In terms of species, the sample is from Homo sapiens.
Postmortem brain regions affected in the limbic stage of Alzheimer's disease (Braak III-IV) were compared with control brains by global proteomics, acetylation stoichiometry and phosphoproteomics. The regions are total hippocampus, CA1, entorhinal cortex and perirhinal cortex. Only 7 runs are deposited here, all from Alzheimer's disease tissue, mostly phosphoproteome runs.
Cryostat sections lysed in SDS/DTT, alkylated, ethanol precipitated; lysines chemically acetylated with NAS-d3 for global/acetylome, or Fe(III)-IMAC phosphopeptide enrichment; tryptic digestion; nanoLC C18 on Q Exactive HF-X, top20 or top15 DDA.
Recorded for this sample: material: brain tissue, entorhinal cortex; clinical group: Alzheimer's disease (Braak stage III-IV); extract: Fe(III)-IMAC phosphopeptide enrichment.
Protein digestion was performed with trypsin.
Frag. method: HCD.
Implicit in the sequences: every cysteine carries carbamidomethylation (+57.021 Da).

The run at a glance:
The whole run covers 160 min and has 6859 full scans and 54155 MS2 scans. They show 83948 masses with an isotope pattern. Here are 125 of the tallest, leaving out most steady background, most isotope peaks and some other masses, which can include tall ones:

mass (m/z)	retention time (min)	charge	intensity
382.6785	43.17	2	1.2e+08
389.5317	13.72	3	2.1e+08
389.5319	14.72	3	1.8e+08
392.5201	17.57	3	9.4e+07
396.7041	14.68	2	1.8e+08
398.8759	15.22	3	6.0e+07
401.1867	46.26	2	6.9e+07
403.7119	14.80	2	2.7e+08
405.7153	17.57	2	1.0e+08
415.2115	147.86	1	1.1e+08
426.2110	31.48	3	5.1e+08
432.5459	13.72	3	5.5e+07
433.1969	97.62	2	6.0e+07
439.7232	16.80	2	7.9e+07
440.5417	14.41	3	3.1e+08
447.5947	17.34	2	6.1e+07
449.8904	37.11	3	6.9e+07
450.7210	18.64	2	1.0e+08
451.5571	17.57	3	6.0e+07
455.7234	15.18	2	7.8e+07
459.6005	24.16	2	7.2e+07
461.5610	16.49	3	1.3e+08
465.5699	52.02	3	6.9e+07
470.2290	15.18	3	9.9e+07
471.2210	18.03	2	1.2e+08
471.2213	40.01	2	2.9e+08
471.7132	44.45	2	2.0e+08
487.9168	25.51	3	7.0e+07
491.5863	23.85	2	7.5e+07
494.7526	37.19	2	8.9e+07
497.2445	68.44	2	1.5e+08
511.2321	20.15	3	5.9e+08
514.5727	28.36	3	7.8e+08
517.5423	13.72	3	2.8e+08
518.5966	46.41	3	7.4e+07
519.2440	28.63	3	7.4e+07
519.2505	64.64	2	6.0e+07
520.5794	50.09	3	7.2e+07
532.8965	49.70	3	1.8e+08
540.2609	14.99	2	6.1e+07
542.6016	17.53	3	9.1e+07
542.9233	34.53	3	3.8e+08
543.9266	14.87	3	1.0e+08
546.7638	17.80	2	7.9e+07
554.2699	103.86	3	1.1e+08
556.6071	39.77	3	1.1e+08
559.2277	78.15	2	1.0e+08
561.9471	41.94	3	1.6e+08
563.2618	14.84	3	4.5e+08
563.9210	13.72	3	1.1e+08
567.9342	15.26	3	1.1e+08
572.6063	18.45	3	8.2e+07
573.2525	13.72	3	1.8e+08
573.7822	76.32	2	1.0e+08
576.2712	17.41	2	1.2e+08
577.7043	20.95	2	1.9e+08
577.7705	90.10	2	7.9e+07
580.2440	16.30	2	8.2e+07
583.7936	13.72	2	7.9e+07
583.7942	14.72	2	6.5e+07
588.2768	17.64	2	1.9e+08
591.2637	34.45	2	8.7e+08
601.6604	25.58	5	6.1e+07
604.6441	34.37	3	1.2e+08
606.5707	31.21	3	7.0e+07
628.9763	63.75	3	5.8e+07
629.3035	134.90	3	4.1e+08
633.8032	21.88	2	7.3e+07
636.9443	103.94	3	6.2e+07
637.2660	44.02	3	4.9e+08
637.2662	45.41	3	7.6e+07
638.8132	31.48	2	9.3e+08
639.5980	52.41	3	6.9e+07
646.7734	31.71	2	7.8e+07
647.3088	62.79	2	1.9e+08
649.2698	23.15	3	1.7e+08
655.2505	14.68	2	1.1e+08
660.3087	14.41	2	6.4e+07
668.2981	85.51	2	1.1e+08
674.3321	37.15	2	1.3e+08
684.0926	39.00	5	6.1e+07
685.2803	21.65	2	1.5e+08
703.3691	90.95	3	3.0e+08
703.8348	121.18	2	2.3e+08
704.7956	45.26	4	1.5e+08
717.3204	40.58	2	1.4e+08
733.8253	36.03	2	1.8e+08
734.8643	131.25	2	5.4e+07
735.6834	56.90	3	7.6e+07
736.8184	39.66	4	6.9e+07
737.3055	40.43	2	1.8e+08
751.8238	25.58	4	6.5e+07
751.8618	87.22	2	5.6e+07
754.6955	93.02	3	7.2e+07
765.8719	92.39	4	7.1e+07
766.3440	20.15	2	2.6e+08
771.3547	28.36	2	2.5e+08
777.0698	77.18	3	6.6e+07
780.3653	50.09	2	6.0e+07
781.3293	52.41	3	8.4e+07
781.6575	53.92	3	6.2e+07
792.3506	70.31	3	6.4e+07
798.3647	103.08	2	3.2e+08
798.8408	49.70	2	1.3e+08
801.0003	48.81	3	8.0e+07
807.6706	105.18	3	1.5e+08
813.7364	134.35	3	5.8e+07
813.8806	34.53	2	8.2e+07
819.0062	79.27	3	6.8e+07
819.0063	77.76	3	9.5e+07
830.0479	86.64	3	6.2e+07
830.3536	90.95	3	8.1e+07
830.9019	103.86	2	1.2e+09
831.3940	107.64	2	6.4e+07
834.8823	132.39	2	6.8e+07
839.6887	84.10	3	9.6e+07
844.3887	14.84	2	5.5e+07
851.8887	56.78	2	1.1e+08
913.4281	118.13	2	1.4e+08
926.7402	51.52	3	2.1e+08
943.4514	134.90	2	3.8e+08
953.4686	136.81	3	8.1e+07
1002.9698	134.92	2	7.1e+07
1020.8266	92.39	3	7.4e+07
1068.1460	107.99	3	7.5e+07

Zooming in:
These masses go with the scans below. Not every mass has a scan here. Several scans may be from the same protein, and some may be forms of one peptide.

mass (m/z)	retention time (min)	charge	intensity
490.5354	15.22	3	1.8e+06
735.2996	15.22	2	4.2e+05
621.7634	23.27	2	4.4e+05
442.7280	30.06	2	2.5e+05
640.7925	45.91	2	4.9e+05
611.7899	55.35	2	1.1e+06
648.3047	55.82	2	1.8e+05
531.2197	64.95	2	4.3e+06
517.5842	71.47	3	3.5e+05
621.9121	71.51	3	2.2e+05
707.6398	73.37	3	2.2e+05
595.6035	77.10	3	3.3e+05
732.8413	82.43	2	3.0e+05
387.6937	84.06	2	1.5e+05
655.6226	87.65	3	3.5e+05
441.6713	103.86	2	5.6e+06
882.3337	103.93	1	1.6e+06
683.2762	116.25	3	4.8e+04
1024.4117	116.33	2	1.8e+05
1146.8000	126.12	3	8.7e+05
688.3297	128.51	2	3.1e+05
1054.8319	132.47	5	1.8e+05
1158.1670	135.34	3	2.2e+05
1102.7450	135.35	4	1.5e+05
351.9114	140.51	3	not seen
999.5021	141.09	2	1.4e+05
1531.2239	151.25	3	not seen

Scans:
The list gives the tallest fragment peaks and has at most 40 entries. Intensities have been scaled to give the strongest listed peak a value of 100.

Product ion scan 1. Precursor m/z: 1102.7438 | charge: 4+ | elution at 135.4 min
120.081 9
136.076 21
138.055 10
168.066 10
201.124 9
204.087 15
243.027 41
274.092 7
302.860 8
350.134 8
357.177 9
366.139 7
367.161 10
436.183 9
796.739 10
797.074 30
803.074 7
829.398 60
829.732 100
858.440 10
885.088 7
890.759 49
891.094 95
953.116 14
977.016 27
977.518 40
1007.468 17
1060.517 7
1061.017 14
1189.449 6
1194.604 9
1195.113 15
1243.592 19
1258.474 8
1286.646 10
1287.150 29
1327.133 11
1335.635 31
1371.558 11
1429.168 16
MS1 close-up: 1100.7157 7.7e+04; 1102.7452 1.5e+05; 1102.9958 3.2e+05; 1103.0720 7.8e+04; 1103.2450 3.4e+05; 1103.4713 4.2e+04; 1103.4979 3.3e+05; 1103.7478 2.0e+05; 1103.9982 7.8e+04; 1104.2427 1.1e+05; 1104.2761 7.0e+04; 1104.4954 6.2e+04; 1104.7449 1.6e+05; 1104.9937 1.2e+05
Peptide call: DLQEDEGSEDASLYGEPSPGPDS[Phospho]PPAELAYRPPLWEQSAK
Confidence: 0.55
Matched peaks: y17++ = 977.02; y18++ = 1060.52; y22++ = 1243.59; y22+++ = 829.40; y24++ = 1335.64; y24+++ = 890.76; b3+ = 357.18; b11+ = 1189.45; y24-H3PO4++ = 1286.65; y24-NH3++ = 1327.13; b12-H2O+ = 1258.47; b13-H2O+ = 1371.56; a2+ = 201.12; YGE internal = 350.13; PGPD internal = 367.16; imm(Y) = 136.08; y22+++ 13C = 829.73; y24+++ 13C = 891.09; y17++ 13C = 977.52; y18++ 13C = 1061.02

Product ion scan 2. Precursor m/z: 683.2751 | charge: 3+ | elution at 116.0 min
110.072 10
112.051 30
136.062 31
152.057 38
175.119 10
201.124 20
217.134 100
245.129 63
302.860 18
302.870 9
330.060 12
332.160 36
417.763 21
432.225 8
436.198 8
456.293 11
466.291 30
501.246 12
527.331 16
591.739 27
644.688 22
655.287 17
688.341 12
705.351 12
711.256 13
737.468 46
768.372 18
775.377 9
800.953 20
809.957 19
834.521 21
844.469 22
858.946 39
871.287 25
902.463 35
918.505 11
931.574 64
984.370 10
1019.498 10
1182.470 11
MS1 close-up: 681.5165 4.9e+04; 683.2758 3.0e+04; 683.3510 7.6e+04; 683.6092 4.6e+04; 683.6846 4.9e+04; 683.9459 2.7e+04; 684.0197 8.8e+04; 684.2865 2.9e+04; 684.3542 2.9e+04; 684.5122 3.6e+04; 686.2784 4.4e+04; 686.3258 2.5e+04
Peptide call: SCLS[Phospho]PGALPTLCCDTCR
Confidence: 0.45
Alternatives: S[Phospho]CLSPGALPTLCCDTCR (confidence 0.45)
Matched peaks for the first candidate: y1+ = 175.12; y3+ = 436.20; y5+ = 711.26; y6+ = 871.29; y7+ = 984.37; y9+ = 1182.47; y9++ = 591.74; b7-H3PO4+ = 655.29; b8-H3PO4+ = 768.37

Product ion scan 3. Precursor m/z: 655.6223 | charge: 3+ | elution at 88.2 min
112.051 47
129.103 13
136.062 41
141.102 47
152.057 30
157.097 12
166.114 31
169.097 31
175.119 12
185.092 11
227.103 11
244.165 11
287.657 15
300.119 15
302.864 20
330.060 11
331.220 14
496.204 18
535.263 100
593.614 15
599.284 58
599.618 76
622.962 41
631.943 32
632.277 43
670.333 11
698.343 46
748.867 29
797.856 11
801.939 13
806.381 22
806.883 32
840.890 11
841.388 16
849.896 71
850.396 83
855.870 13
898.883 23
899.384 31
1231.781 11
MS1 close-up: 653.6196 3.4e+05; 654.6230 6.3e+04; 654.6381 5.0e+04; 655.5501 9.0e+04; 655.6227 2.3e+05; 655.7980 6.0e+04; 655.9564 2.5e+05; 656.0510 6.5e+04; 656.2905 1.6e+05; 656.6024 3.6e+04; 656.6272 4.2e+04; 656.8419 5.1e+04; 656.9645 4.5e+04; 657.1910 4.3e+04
Peptide call: APSDTGSLS[Phospho]PPWDQDRR
Confidence: 0.70
Alternatives: APSDTGS[Phospho]LSPPWDQDRR (confidence 0.30)
Matched peaks for the first candidate: y1+ = 175.12; y2+ = 331.22; y2++ = 166.11; y4++ = 287.66; y8++ = 535.26; y13++ = 797.86; y15++ = 898.88; y16+++ = 631.94; b2+ = 169.10; y12-H3PO4++ = 698.34; y13-H3PO4++ = 748.87; y14-H3PO4++ = 806.38; y15-H3PO4++ = 849.90; a2+ = 141.10; prec-H3PO4+++ = 622.96; PS-CO internal = 157.10; PS internal = 185.09; PSD internal = 300.12; y16+++ 13C = 632.28; y14-H3PO4++ 13C = 806.88; y15-H3PO4++ 13C = 850.40; y15++ 13C = 899.38

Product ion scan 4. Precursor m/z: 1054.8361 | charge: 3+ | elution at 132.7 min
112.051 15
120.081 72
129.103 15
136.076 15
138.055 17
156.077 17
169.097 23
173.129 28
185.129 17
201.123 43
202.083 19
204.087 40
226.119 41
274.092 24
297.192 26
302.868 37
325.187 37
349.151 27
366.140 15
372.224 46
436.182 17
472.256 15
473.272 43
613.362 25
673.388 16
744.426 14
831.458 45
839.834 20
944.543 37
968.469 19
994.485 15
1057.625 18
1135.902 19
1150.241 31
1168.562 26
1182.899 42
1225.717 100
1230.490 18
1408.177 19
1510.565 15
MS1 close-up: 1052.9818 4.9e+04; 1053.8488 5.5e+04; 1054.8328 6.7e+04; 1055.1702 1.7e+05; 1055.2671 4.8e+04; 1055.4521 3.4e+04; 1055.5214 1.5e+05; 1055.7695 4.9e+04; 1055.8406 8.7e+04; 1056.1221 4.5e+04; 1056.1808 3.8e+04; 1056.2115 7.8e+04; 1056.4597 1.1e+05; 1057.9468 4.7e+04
Peptide call: NSFSFSDEKLNS[Phospho]PTDSTPALLSATVTPQK
Confidence: 0.65
Alternatives: NSFSFS[Phospho]DEKLNSPTDSTPALLSATVTPQK (confidence 0.15); NSFSFSDEKLNSPTDST[Phospho]PALLSATVTPQK (confidence 0.05)
Matched peaks for the first candidate: y3+ = 372.22; y4+ = 473.27; y6+ = 673.39; y7+ = 744.43; y8+ = 831.46; y9+ = 944.54; y10+ = 1057.63; y12+ = 1225.72; y12++ = 613.36; b2+ = 202.08; b3+ = 349.15; b4+ = 436.18; y1-H2O+ = 129.10; PA internal = 169.10; LS-CO internal = 173.13; AL internal = 185.13; LS internal = 201.12; PQ internal = 226.12; imm(F) = 120.08

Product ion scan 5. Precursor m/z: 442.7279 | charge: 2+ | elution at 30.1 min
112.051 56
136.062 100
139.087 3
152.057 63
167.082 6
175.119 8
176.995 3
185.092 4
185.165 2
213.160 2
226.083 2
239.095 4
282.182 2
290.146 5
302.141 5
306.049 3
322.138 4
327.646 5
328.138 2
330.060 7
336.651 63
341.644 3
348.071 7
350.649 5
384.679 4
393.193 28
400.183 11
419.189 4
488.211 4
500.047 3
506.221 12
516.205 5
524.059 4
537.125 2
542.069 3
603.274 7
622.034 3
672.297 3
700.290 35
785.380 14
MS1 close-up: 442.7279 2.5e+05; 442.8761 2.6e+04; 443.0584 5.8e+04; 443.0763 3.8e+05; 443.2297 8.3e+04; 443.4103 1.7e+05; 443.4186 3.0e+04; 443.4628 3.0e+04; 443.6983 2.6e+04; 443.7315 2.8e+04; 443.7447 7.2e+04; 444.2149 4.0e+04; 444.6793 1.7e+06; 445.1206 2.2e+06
Peptide call: VIS[Dehydrated]PSEDR
Confidence: 0.90
Matched peaks: y1+ = 175.12; y2+ = 290.15; y3+ = 419.19; y4+ = 506.22; y5+ = 603.27; y5++ = 302.14; y6+ = 672.30; y6++ = 336.65; y7+ = 785.38; y7++ = 393.19; b2+ = 213.16; b3+ = 282.18; y4-H2O+ = 488.21; y6-H2O++ = 327.65; y6-NH3++ = 328.14; y7-NH3++ = 384.68; a2+ = 185.17

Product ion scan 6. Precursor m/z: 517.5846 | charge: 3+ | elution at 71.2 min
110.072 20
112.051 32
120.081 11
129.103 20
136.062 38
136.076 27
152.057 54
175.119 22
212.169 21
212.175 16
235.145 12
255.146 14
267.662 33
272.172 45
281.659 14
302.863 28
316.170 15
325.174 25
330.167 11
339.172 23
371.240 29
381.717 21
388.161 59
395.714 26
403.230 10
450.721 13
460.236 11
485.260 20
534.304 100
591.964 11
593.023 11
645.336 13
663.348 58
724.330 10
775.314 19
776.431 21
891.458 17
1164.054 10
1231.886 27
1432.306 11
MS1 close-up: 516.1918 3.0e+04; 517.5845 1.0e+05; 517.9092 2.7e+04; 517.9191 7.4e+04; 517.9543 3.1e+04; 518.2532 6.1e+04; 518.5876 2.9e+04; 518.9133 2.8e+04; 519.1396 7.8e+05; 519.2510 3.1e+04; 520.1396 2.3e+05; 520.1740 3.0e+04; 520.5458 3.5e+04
Peptide call: HKNS[Phospho]IDLEYVPR
Confidence: 0.99
Matched peaks: y1+ = 175.12; y2+ = 272.17; y3+ = 371.24; y4+ = 534.30; y5+ = 663.35; y6+ = 776.43; y7+ = 891.46; b6+ = 775.31; b6++ = 388.16; y2-NH3+ = 255.15; y5-H2O+ = 645.34; b5-H3PO4++ = 281.66; b6-H3PO4++ = 339.17; b7-H3PO4++ = 395.71; b8-H3PO4++ = 460.24; imm(H) = 110.07; imm(Y) = 136.08

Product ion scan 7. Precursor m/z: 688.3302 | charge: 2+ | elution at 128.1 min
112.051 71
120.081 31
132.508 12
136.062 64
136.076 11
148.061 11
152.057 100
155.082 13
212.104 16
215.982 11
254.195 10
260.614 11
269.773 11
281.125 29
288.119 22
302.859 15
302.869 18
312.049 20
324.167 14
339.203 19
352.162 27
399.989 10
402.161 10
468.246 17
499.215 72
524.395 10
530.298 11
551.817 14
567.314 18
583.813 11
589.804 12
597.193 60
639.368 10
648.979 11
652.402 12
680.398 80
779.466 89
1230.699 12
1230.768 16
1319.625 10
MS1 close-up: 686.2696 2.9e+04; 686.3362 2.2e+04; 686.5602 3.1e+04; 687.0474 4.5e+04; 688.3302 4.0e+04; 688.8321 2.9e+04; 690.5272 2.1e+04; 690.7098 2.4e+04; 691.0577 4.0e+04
Peptide call: VPQLEIVPNS[Phospho]AE
Confidence: 0.99
Matched peaks: y1+ = 148.06; y5+ = 597.19; b5+ = 567.31; b6+ = 680.40; b7+ = 779.47; y3-H3PO4+ = 288.12; y4-H3PO4+ = 402.16; y5-H3PO4+ = 499.22; a6+ = 652.40; PQL internal = 339.20; PQLE internal = 468.25

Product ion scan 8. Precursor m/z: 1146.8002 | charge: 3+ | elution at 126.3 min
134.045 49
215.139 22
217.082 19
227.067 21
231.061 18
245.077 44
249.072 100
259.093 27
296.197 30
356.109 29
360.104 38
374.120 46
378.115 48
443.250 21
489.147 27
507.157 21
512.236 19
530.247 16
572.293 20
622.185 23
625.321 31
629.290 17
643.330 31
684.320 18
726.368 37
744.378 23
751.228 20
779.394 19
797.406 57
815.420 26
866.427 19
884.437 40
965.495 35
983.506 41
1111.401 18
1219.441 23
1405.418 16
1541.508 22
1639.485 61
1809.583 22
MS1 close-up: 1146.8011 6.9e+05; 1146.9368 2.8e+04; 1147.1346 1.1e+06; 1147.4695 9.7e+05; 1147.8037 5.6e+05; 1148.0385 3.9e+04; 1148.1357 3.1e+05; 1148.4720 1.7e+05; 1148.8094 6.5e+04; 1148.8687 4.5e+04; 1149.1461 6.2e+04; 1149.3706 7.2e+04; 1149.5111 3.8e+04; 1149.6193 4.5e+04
Peptide call: LTVEEATASVSEGGGLQGISM[Oxidation]KDS[Phospho]DEEDEEDD
Confidence: 0.95
Matched peaks: y1+ = 134.05; y2+ = 249.07; y3+ = 378.12; y4+ = 507.16; y5+ = 622.19; y6+ = 751.23; y11+ = 1405.42; y13+ = 1639.49; y15+ = 1809.58; y20++ = 1111.40; y22++ = 1219.44; b2+ = 215.14; b4+ = 443.25; b5+ = 572.29; b6+ = 643.33; b7+ = 744.38; b8+ = 815.42; y2-H2O+ = 231.06; y3-H2O+ = 360.10; y4-H2O+ = 489.15; y13-H3PO4+ = 1541.51; b3-H2O+ = 296.20; b6-H2O+ = 625.32; b7-H2O+ = 726.37; b8-H2O+ = 797.41; b9-H2O+ = 884.44; b10-H2O+ = 983.51; SE internal = 217.08; DE-H2O internal = 227.07; DE internal = 245.08; EE internal = 259.09; DEE-H2O internal = 356.11; DEE internal = 374.12

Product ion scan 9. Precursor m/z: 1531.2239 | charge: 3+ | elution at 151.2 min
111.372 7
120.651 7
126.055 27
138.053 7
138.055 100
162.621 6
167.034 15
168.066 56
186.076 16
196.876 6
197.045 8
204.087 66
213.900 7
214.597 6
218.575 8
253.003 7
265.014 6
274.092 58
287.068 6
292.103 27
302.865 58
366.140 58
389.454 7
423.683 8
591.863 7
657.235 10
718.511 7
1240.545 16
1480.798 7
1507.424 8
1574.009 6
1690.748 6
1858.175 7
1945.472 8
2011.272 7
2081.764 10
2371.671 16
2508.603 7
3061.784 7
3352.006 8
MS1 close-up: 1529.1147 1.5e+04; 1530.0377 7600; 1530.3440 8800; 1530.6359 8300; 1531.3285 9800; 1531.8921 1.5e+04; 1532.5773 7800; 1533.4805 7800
Peptide call: unassigned

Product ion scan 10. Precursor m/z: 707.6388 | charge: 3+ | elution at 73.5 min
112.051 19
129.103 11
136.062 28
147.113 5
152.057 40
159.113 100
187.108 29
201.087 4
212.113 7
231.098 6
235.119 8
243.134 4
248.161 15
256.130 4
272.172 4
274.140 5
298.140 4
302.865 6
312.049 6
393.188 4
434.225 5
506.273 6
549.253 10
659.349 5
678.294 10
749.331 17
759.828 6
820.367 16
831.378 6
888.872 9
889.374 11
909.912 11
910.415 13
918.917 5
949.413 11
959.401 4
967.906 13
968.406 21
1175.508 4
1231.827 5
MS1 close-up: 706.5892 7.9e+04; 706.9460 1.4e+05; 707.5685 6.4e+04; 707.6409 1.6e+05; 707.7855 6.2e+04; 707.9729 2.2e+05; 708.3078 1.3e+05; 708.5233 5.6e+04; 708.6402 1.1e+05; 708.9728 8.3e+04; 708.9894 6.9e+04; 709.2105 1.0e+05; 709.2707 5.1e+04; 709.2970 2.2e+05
Peptide call: SVSAPHISS[Phospho]PEEAAEDADTK
Confidence: 0.75
Alternatives: SVSAPHIS[Phospho]SPEEAAEDADTK (confidence 0.20)
Matched peaks for the first candidate: y1+ = 147.11; y2+ = 248.16; y4+ = 434.23; y5+ = 549.25; y6+ = 678.29; y7+ = 749.33; y8+ = 820.37; y9+ = 949.41; y11+ = 1175.51; y16++ = 888.87; y18++ = 967.91; b2+ = 187.11; b3+ = 274.14; y1-H2O+ = 129.10; y18-H3PO4++ = 918.92; y18-NH3++ = 959.40; b3-H2O+ = 256.13; a2+ = 159.11; EA internal = 201.09; PH internal = 235.12; SAPH internal = 393.19; y16++ 13C = 889.37; y18++ 13C = 968.41

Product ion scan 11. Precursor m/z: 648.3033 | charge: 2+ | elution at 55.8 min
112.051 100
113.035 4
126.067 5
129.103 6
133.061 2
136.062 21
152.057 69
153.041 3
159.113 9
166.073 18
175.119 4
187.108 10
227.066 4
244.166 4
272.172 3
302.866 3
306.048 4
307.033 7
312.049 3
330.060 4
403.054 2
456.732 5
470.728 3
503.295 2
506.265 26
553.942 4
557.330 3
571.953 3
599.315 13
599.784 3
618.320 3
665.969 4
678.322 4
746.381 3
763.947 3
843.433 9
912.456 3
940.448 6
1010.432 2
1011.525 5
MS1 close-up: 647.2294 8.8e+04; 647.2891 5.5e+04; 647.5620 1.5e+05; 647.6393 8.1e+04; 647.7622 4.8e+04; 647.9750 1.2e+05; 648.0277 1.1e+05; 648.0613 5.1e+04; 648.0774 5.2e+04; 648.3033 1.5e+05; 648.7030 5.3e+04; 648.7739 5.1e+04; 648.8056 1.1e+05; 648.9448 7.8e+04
Peptide call: SVVS[Phospho]PQDTVQR
Confidence: 0.99
Matched peaks: y1+ = 175.12; y4+ = 503.30; y5+ = 618.32; y6+ = 746.38; y7+ = 843.43; y8+ = 1010.43; b2+ = 187.11; y8-H3PO4+ = 912.46; y8-H3PO4++ = 456.73; y9-H3PO4+ = 1011.53; y9-H3PO4++ = 506.27; a2+ = 159.11; prec-H3PO4++ = 599.32

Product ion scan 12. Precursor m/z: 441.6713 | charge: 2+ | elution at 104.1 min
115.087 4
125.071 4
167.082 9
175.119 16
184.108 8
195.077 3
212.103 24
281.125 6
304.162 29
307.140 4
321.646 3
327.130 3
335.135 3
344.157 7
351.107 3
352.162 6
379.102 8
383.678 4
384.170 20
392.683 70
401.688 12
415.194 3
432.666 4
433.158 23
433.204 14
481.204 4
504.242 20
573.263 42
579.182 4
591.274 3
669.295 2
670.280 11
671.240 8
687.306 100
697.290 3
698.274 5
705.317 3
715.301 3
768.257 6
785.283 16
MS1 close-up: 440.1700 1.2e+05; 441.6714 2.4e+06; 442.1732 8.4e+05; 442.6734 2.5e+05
Peptide call: PNS[Phospho]AEER
Confidence: 0.99
Matched peaks: y1+ = 175.12; y2+ = 304.16; y3+ = 433.20; y4+ = 504.24; y5+ = 671.24; y6+ = 785.28; b2+ = 212.10; b3+ = 379.10; b5+ = 579.18; y3-H2O+ = 415.19; y5-H3PO4+ = 573.26; y6-H3PO4+ = 687.31; y6-NH3+ = 768.26; y6-H3PO4++ = 344.16; b2-NH3+ = 195.08; b3-H3PO4+ = 281.13; b4-H3PO4+ = 352.16; b5-H3PO4+ = 481.20; a2+ = 184.11; a3+ = 351.11; prec-H3PO4++ = 392.68; prec-H2O++ = 432.67; prec-NH3++ = 433.16

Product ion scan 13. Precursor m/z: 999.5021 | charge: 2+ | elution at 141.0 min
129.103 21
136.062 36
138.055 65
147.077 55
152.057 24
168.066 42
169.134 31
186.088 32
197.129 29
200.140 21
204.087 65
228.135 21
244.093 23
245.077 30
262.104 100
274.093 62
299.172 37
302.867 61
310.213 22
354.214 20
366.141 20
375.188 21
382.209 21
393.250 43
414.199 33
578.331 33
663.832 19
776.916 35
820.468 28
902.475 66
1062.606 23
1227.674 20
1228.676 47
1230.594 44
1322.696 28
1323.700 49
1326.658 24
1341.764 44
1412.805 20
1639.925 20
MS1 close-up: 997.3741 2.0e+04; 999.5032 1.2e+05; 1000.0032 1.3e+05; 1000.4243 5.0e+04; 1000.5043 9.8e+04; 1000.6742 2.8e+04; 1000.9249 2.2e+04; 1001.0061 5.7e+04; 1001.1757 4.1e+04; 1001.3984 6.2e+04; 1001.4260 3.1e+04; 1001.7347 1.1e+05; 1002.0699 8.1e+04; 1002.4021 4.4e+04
Peptide call: GQPVLT[Phospho]PPDQLVIANIDQ
Confidence: 0.90
Matched peaks: y1+ = 147.08; y2+ = 262.10; y3+ = 375.19; y12+ = 1322.70; b2+ = 186.09; b4+ = 382.21; y2-H2O+ = 244.09; y2-NH3+ = 245.08; b6-H3PO4+ = 578.33; b12-H3PO4+ = 1227.67; a4+ = 354.21; IAN internal = 299.17; PVL internal = 310.21; ANID internal = 414.20

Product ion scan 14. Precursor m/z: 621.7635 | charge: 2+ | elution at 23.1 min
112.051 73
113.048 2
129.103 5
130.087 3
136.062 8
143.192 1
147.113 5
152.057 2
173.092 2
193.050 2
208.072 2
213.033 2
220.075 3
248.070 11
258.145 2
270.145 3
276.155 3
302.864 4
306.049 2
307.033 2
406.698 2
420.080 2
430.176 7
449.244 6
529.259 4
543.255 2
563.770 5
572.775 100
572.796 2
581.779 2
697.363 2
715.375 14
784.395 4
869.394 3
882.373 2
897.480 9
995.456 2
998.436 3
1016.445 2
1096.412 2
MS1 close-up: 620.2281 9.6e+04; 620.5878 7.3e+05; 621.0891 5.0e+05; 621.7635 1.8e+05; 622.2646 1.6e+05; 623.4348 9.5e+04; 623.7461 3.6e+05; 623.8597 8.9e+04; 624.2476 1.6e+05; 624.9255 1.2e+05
Peptide call: SCLS[Phospho]PGREEK
Confidence: 0.99
Matched peaks: y1+ = 147.11; y2+ = 276.16; y6+ = 715.38; y7+ = 882.37; y8+ = 995.46; b2+ = 248.07; b9+ = 1096.41; y1-H2O+ = 129.10; y1-NH3+ = 130.09; y2-H2O+ = 258.15; y6-H2O+ = 697.36; y7-H3PO4+ = 784.40; y8-H3PO4+ = 897.48; y8-H3PO4++ = 449.24; y9-H3PO4++ = 529.26; b4-H3PO4+ = 430.18; b8-H3PO4+ = 869.39; b9-H3PO4+ = 998.44; a2+ = 220.08; prec-H3PO4++ = 572.78

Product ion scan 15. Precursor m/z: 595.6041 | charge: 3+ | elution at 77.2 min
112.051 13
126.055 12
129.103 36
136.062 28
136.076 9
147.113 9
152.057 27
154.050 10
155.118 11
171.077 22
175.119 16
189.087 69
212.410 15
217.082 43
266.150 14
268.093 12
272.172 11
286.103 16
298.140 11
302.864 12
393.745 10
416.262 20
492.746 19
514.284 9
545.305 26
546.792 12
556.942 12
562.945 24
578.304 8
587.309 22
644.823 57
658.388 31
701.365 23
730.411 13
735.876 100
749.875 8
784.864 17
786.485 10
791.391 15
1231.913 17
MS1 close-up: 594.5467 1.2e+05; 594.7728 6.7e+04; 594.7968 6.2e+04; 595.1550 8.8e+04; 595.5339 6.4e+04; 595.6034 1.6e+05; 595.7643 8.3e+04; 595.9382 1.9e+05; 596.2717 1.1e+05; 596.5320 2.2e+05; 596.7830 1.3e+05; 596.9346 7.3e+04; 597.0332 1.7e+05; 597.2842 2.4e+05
Peptide call: SES[Phospho]LDEEEKLELQR
Confidence: 0.99
Matched peaks: y1+ = 175.12; y3+ = 416.26; y4+ = 545.31; y5+ = 658.39; y6+ = 786.49; y6++ = 393.75; y9++ = 587.31; y10++ = 644.82; y11++ = 701.37; y12++ = 784.86; b2+ = 217.08; y9-H2O++ = 578.30; y12-H3PO4++ = 735.88; b3-H3PO4+ = 286.10; a2+ = 189.09; prec-H3PO4+++ = 562.95

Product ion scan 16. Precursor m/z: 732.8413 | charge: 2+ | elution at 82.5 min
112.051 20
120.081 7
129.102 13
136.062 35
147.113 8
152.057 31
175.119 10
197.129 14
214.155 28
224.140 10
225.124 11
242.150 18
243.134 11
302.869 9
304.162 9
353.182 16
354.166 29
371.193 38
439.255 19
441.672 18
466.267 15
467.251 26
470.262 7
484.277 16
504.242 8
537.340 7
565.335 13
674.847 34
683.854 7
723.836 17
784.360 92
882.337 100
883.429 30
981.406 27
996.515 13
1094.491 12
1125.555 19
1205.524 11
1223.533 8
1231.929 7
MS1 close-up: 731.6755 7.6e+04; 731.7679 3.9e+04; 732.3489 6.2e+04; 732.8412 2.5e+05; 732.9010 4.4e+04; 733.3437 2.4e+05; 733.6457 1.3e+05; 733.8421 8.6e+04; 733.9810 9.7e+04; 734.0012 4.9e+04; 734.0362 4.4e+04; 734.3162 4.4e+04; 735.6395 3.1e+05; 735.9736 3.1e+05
Compared with scan 12, this peptide measures about 582.34 Da heavier. Shared peaks include that scan's y1+, y2+ and y4+.
Peptide call: QLEIVPNS[Phospho]AEER
Confidence: 0.99
Matched peaks: y1+ = 175.12; y2+ = 304.16; y4+ = 504.24; y7+ = 882.34; y7++ = 441.67; y8+ = 981.41; y9+ = 1094.49; y10+ = 1223.53; b2+ = 242.15; b3+ = 371.19; b4+ = 484.28; y7-H3PO4+ = 784.36; y8-H3PO4+ = 883.43; y9-H3PO4+ = 996.52; y10-H3PO4+ = 1125.56; y10-H2O+ = 1205.52; b2-H2O+ = 224.14; b2-NH3+ = 225.12; b3-H2O+ = 353.18; b3-NH3+ = 354.17; b4-H2O+ = 466.27; b4-NH3+ = 467.25; b5-H2O+ = 565.34; a2+ = 214.16; prec-H3PO4++ = 683.85; prec-H2O++ = 723.84; VP internal = 197.13; LE internal = 243.13; EIVP internal = 439.26

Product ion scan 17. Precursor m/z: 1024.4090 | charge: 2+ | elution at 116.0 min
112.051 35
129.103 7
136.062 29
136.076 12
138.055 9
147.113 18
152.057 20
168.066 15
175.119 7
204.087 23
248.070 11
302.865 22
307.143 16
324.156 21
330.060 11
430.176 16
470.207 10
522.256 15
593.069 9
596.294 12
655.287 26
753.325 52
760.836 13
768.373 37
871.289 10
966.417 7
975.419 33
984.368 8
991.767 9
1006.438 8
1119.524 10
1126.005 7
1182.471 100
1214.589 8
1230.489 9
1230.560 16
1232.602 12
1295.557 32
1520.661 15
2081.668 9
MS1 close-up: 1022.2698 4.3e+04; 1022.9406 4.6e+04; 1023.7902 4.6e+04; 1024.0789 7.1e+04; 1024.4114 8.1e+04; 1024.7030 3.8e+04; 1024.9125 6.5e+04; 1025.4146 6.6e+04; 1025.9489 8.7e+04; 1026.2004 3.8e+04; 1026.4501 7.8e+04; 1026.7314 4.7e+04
Peptide call: SCLS[Phospho]PGALPTLCCDTCR
Confidence: 0.90
Matched peaks: y1+ = 175.12; y6+ = 871.29; y7+ = 984.37; y9+ = 1182.47; y10+ = 1295.56; y13+ = 1520.66; y13++ = 760.84; b2+ = 248.07; b4-H3PO4+ = 430.18; b7-H3PO4+ = 655.29; b8-H3PO4+ = 768.37; prec-H3PO4++ = 975.42

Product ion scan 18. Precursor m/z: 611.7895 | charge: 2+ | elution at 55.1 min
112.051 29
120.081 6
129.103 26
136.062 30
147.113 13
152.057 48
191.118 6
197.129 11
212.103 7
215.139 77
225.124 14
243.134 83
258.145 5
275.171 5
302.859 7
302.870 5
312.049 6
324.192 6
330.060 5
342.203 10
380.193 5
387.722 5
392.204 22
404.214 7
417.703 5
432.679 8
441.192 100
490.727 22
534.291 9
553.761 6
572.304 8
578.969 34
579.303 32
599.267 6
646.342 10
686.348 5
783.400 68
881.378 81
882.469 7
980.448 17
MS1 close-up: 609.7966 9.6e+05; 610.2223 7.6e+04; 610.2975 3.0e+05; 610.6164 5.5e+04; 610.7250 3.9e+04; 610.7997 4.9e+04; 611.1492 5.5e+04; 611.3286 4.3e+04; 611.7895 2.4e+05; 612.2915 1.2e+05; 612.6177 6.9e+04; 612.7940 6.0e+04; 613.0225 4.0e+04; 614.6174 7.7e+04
Peptide call: EIVPNS[Phospho]VEQK
Confidence: 0.99
Matched peaks: y1+ = 147.11; y2+ = 275.17; y3+ = 404.21; y7+ = 881.38; y7++ = 441.19; y8+ = 980.45; y8++ = 490.73; b2+ = 243.13; b3+ = 342.20; y1-H2O+ = 129.10; y2-NH3+ = 258.15; y5-H3PO4+ = 572.30; y6-H3PO4+ = 686.35; y7-H3PO4+ = 783.40; y7-H3PO4++ = 392.20; y7-NH3++ = 432.68; y8-H3PO4+ = 882.47; b2-H2O+ = 225.12; b3-H2O+ = 324.19; a2+ = 215.14; VP internal = 197.13; PN internal = 212.10

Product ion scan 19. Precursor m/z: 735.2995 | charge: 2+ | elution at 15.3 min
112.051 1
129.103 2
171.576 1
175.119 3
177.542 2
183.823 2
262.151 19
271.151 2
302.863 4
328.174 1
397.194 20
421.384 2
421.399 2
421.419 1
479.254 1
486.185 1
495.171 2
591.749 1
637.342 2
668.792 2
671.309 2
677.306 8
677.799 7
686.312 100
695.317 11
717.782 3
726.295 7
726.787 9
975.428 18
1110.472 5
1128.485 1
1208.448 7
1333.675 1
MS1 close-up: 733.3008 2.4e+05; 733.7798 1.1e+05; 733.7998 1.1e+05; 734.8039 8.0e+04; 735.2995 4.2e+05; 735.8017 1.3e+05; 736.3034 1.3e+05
Peptide call: NRGS[Phospho]PGGYSHDSR
Confidence: 0.90
Matched peaks: y1+ = 175.12; y2+ = 262.15; y9+ = 975.43; b2+ = 271.15; b3+ = 328.17; b4+ = 495.17; b11+ = 1208.45; b4-H3PO4+ = 397.19; b11-H3PO4+ = 1110.47; prec-H3PO4++ = 686.31; prec-H2O++ = 726.30; prec-NH3++ = 726.79

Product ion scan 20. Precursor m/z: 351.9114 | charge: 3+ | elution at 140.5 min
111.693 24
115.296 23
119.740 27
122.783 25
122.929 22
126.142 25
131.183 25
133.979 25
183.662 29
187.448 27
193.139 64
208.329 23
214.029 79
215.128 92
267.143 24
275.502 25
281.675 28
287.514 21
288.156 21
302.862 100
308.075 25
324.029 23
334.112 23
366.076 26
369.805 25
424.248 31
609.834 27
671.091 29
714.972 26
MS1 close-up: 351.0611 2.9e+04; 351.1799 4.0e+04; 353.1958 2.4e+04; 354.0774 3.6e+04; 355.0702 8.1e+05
Peptide call: unidentified

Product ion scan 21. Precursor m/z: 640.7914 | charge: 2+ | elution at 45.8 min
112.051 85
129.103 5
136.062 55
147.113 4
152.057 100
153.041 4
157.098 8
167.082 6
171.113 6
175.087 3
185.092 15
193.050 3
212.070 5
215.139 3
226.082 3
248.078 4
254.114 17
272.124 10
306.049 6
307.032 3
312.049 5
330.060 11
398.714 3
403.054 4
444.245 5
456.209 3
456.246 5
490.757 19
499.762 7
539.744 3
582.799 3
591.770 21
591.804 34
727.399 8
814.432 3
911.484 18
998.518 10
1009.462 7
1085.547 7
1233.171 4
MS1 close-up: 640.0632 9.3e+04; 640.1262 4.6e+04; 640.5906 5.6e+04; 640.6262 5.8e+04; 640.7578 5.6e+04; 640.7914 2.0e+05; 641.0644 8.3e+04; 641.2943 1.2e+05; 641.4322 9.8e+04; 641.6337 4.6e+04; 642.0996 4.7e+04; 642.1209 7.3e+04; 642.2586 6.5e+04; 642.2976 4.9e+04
Peptide call: PSSPSPSVVS[Phospho]EK
Confidence: 0.85
Alternatives: PSSPSPS[Phospho]VVSEK (confidence 0.10)
Matched peaks for the first candidate: y1+ = 147.11; y9+ = 1009.46; b2+ = 185.09; b3+ = 272.12; b5+ = 456.21; y1-H2O+ = 129.10; y4-H3PO4+ = 444.25; y7-H3PO4+ = 727.40; y8-H3PO4+ = 814.43; y9-H3PO4+ = 911.48; y9-H3PO4++ = 456.25; y10-H3PO4+ = 998.52; y10-H3PO4++ = 499.76; y10-H2O++ = 539.74; y11-H3PO4+ = 1085.55; b2-H2O+ = 167.08; b3-H2O+ = 254.11; a2+ = 157.10; prec-H3PO4++ = 591.80

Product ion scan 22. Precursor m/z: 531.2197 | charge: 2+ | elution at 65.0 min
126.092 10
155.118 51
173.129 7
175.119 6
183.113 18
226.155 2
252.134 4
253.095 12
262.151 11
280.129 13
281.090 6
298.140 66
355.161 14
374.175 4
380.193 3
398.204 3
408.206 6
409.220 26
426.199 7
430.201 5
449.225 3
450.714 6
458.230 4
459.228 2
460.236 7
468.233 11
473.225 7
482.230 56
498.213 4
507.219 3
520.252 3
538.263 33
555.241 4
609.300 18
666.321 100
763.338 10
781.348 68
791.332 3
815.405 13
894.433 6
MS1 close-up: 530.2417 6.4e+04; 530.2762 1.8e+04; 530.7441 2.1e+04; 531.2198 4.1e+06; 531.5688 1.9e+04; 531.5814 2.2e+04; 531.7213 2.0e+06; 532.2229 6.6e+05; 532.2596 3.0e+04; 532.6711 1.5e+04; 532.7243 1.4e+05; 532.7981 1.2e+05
Peptide call: unidentified

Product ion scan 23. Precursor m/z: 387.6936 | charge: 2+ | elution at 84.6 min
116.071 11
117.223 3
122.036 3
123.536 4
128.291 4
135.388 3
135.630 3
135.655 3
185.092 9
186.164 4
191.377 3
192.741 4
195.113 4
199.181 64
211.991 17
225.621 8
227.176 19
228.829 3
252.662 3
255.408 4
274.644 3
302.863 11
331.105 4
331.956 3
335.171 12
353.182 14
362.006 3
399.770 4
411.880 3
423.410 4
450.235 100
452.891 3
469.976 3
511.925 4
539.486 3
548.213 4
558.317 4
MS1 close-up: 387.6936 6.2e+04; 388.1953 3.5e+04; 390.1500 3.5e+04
Peptide call: LIPPAS[Phospho]P
Confidence: 0.75
Alternatives: LLPPAS[Phospho]P (confidence 0.10); ILPPAS[Phospho]P (confidence 0.10)
Matched peaks for the first candidate: y1+ = 116.07; y5+ = 548.21; b2+ = 227.18; y2-H3PO4+ = 185.09; y4-H3PO4+ = 353.18; y5-H3PO4+ = 450.24; a2+ = 199.18; PP internal = 195.11

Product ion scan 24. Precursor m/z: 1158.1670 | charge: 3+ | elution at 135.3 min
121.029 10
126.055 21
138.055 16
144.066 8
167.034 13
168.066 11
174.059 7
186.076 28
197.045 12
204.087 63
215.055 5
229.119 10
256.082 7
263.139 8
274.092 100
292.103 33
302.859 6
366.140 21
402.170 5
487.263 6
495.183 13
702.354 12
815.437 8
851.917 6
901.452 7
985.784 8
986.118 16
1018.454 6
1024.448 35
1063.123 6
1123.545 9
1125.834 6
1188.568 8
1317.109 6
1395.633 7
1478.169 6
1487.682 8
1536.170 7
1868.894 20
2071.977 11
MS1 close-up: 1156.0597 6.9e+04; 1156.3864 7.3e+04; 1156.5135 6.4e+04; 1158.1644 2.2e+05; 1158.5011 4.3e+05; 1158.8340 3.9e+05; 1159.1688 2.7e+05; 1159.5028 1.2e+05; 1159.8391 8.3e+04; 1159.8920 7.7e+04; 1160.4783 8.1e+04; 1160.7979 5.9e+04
Peptide call: [Acetyl]-MLDPS[Phospho]SSEEESDEIVEEESGKEVLGSAPSGAR
Confidence: 0.35
Alternatives: [Acetyl]-MLDPSSS[Phospho]EEESDEIVEEESGKEVLGSAPSGAR (confidence 0.30); [Acetyl]-MLDPSS[Phospho]SEEESDEIVEEESGKEVLGSAPSGAR (confidence 0.25)
Matched peaks for the first candidate: y5+ = 487.26; y8+ = 702.35; y9+ = 815.44; y17++ = 851.92; y18++ = 901.45; y22++ = 1123.55; y25++ = 1317.11; y29++ = 1536.17; y29+++ = 1024.45; b1+ = 174.06; b3+ = 402.17; y27-NH3++ = 1395.63

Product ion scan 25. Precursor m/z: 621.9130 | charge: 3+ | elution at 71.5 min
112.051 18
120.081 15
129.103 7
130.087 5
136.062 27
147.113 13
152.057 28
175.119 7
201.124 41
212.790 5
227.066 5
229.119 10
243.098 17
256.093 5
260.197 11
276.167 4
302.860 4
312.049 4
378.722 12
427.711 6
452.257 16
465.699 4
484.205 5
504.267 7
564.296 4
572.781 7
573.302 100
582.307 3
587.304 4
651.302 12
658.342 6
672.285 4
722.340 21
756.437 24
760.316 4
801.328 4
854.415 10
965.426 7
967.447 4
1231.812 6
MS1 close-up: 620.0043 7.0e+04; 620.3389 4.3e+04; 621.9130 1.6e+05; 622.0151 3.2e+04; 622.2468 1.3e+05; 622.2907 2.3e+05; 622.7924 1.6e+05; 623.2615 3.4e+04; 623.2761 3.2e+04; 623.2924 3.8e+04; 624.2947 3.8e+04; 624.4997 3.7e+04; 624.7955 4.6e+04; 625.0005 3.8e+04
Peptide call: DIGS[Phospho]ESTEDQAM[Oxidation]EDIK
Confidence: 0.60
Alternatives: DIGSES[Phospho]TEDQAM[Oxidation]EDIK (confidence 0.30); DIGSEST[Phospho]EDQAM[Oxidation]EDIK (confidence 0.10)
Matched peaks for the first candidate: y1+ = 147.11; y2+ = 260.20; y4+ = 504.27; y5+ = 651.30; y6+ = 722.34; y8+ = 965.43; b2+ = 229.12; y1-H2O+ = 129.10; y1-NH3+ = 130.09; y5-CH4SO+ = 587.30; y6-CH4SO+ = 658.34; b5-H3PO4+ = 484.21; b7-H3PO4+ = 672.29; b8-H3PO4+ = 801.33; a2+ = 201.12

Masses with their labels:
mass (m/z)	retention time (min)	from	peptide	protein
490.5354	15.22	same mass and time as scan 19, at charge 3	NRGS[Phospho]PGGYSHDSR	CACNB4
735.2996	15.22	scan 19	NRGS[Phospho]PGGYSHDSR	CACNB4
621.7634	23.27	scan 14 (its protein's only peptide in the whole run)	SCLS[Phospho]PGREEK	SHF (rests on one peptide)
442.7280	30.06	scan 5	VIS[Dehydrated]PSEDR	PRKCA
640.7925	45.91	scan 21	PSSPSPSVVS[Phospho]EK (site uncertain)	CADPS
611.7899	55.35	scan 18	EIVPNS[Phospho]VEQK	CSN1S1 of Bos taurus, a contaminant
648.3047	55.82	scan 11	SVVS[Phospho]PQDTVQR	PMM1
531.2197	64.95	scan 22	unknown	-
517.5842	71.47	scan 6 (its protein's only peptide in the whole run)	HKNS[Phospho]IDLEYVPR	LINGO2 (rests on one peptide)
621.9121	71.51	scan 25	DIGS[Phospho]ESTEDQAM[Oxidation]EDIK (site uncertain)	CSN1S1 of Bos taurus, a contaminant
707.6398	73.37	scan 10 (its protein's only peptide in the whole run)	SVSAPHISS[Phospho]PEEAAEDADTK (site uncertain)	FAM135B (rests on one peptide)
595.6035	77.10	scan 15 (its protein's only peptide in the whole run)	SES[Phospho]LDEEEKLELQR	ARPP21 (rests on one peptide)
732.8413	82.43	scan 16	QLEIVPNS[Phospho]AEER	CSN1S1 of Bos taurus, a contaminant
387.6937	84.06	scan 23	LIPPAS[Phospho]P (I or L uncertain)	WIPF3 (or a close relative)
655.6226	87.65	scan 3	APSDTGSLS[Phospho]PPWDQDRR (site uncertain)	MIA2
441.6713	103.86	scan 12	PNS[Phospho]AEER	CSN1S1 of Bos taurus, a contaminant
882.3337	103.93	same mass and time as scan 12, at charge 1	PNS[Phospho]AEER	CSN1S1 of Bos taurus, a contaminant
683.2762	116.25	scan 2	SCLS[Phospho]PGALPTLCCDTCR (site uncertain)	SPATA2L
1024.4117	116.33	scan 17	SCLS[Phospho]PGALPTLCCDTCR	SPATA2L
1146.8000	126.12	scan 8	LTVEEATASVSEGGGLQGISM[Oxidation]KDS[Phospho]DEEDEEDD	CADPS
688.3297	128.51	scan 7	VPQLEIVPNS[Phospho]AE	CSN1S1 of Bos taurus, a contaminant
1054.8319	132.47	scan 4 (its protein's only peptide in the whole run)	NSFSFSDEKLNS[Phospho]PTDSTPALLSATVTPQK (uncertain)	RGCC, if the peptide is right (rests on one peptide)
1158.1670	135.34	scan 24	[Acetyl]-MLDPS[Phospho]SSEEESDEIVEEESGKEVLGSAPSGAR (site uncertain)	CADPS
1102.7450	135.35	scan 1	DLQEDEGSEDASLYGEPSPGPDS[Phospho]PPAELAYRPPLWEQSAK (uncertain)	SPATA2L, if the peptide is right
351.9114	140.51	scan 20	unknown	-
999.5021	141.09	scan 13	GQPVLT[Phospho]PPDQLVIANIDQ	PRKCA
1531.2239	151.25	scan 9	unknown	-

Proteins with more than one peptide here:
- Scans 5 and 13: 2 peptides of Protein kinase C alpha type (PRKCA, P17252). These scans cover residues 317-324 and 633-650 of its 672 residues.
- Scans 7, 12, 16, 18 and 25: 5 peptides of Alpha-S1-casein (CSN1S1, P02662, Bos taurus), a common contaminant. These scans cover residues 58-73, 85-94 and 121-134 of its 214 residues.
- Scans 8, 21 and 24: 3 peptides of Calcium-dependent secretion activator 1 (CADPS, Q9ULU8). These scans cover residues 1-32, 89-100 and 1322-1353 of its 1353 residues.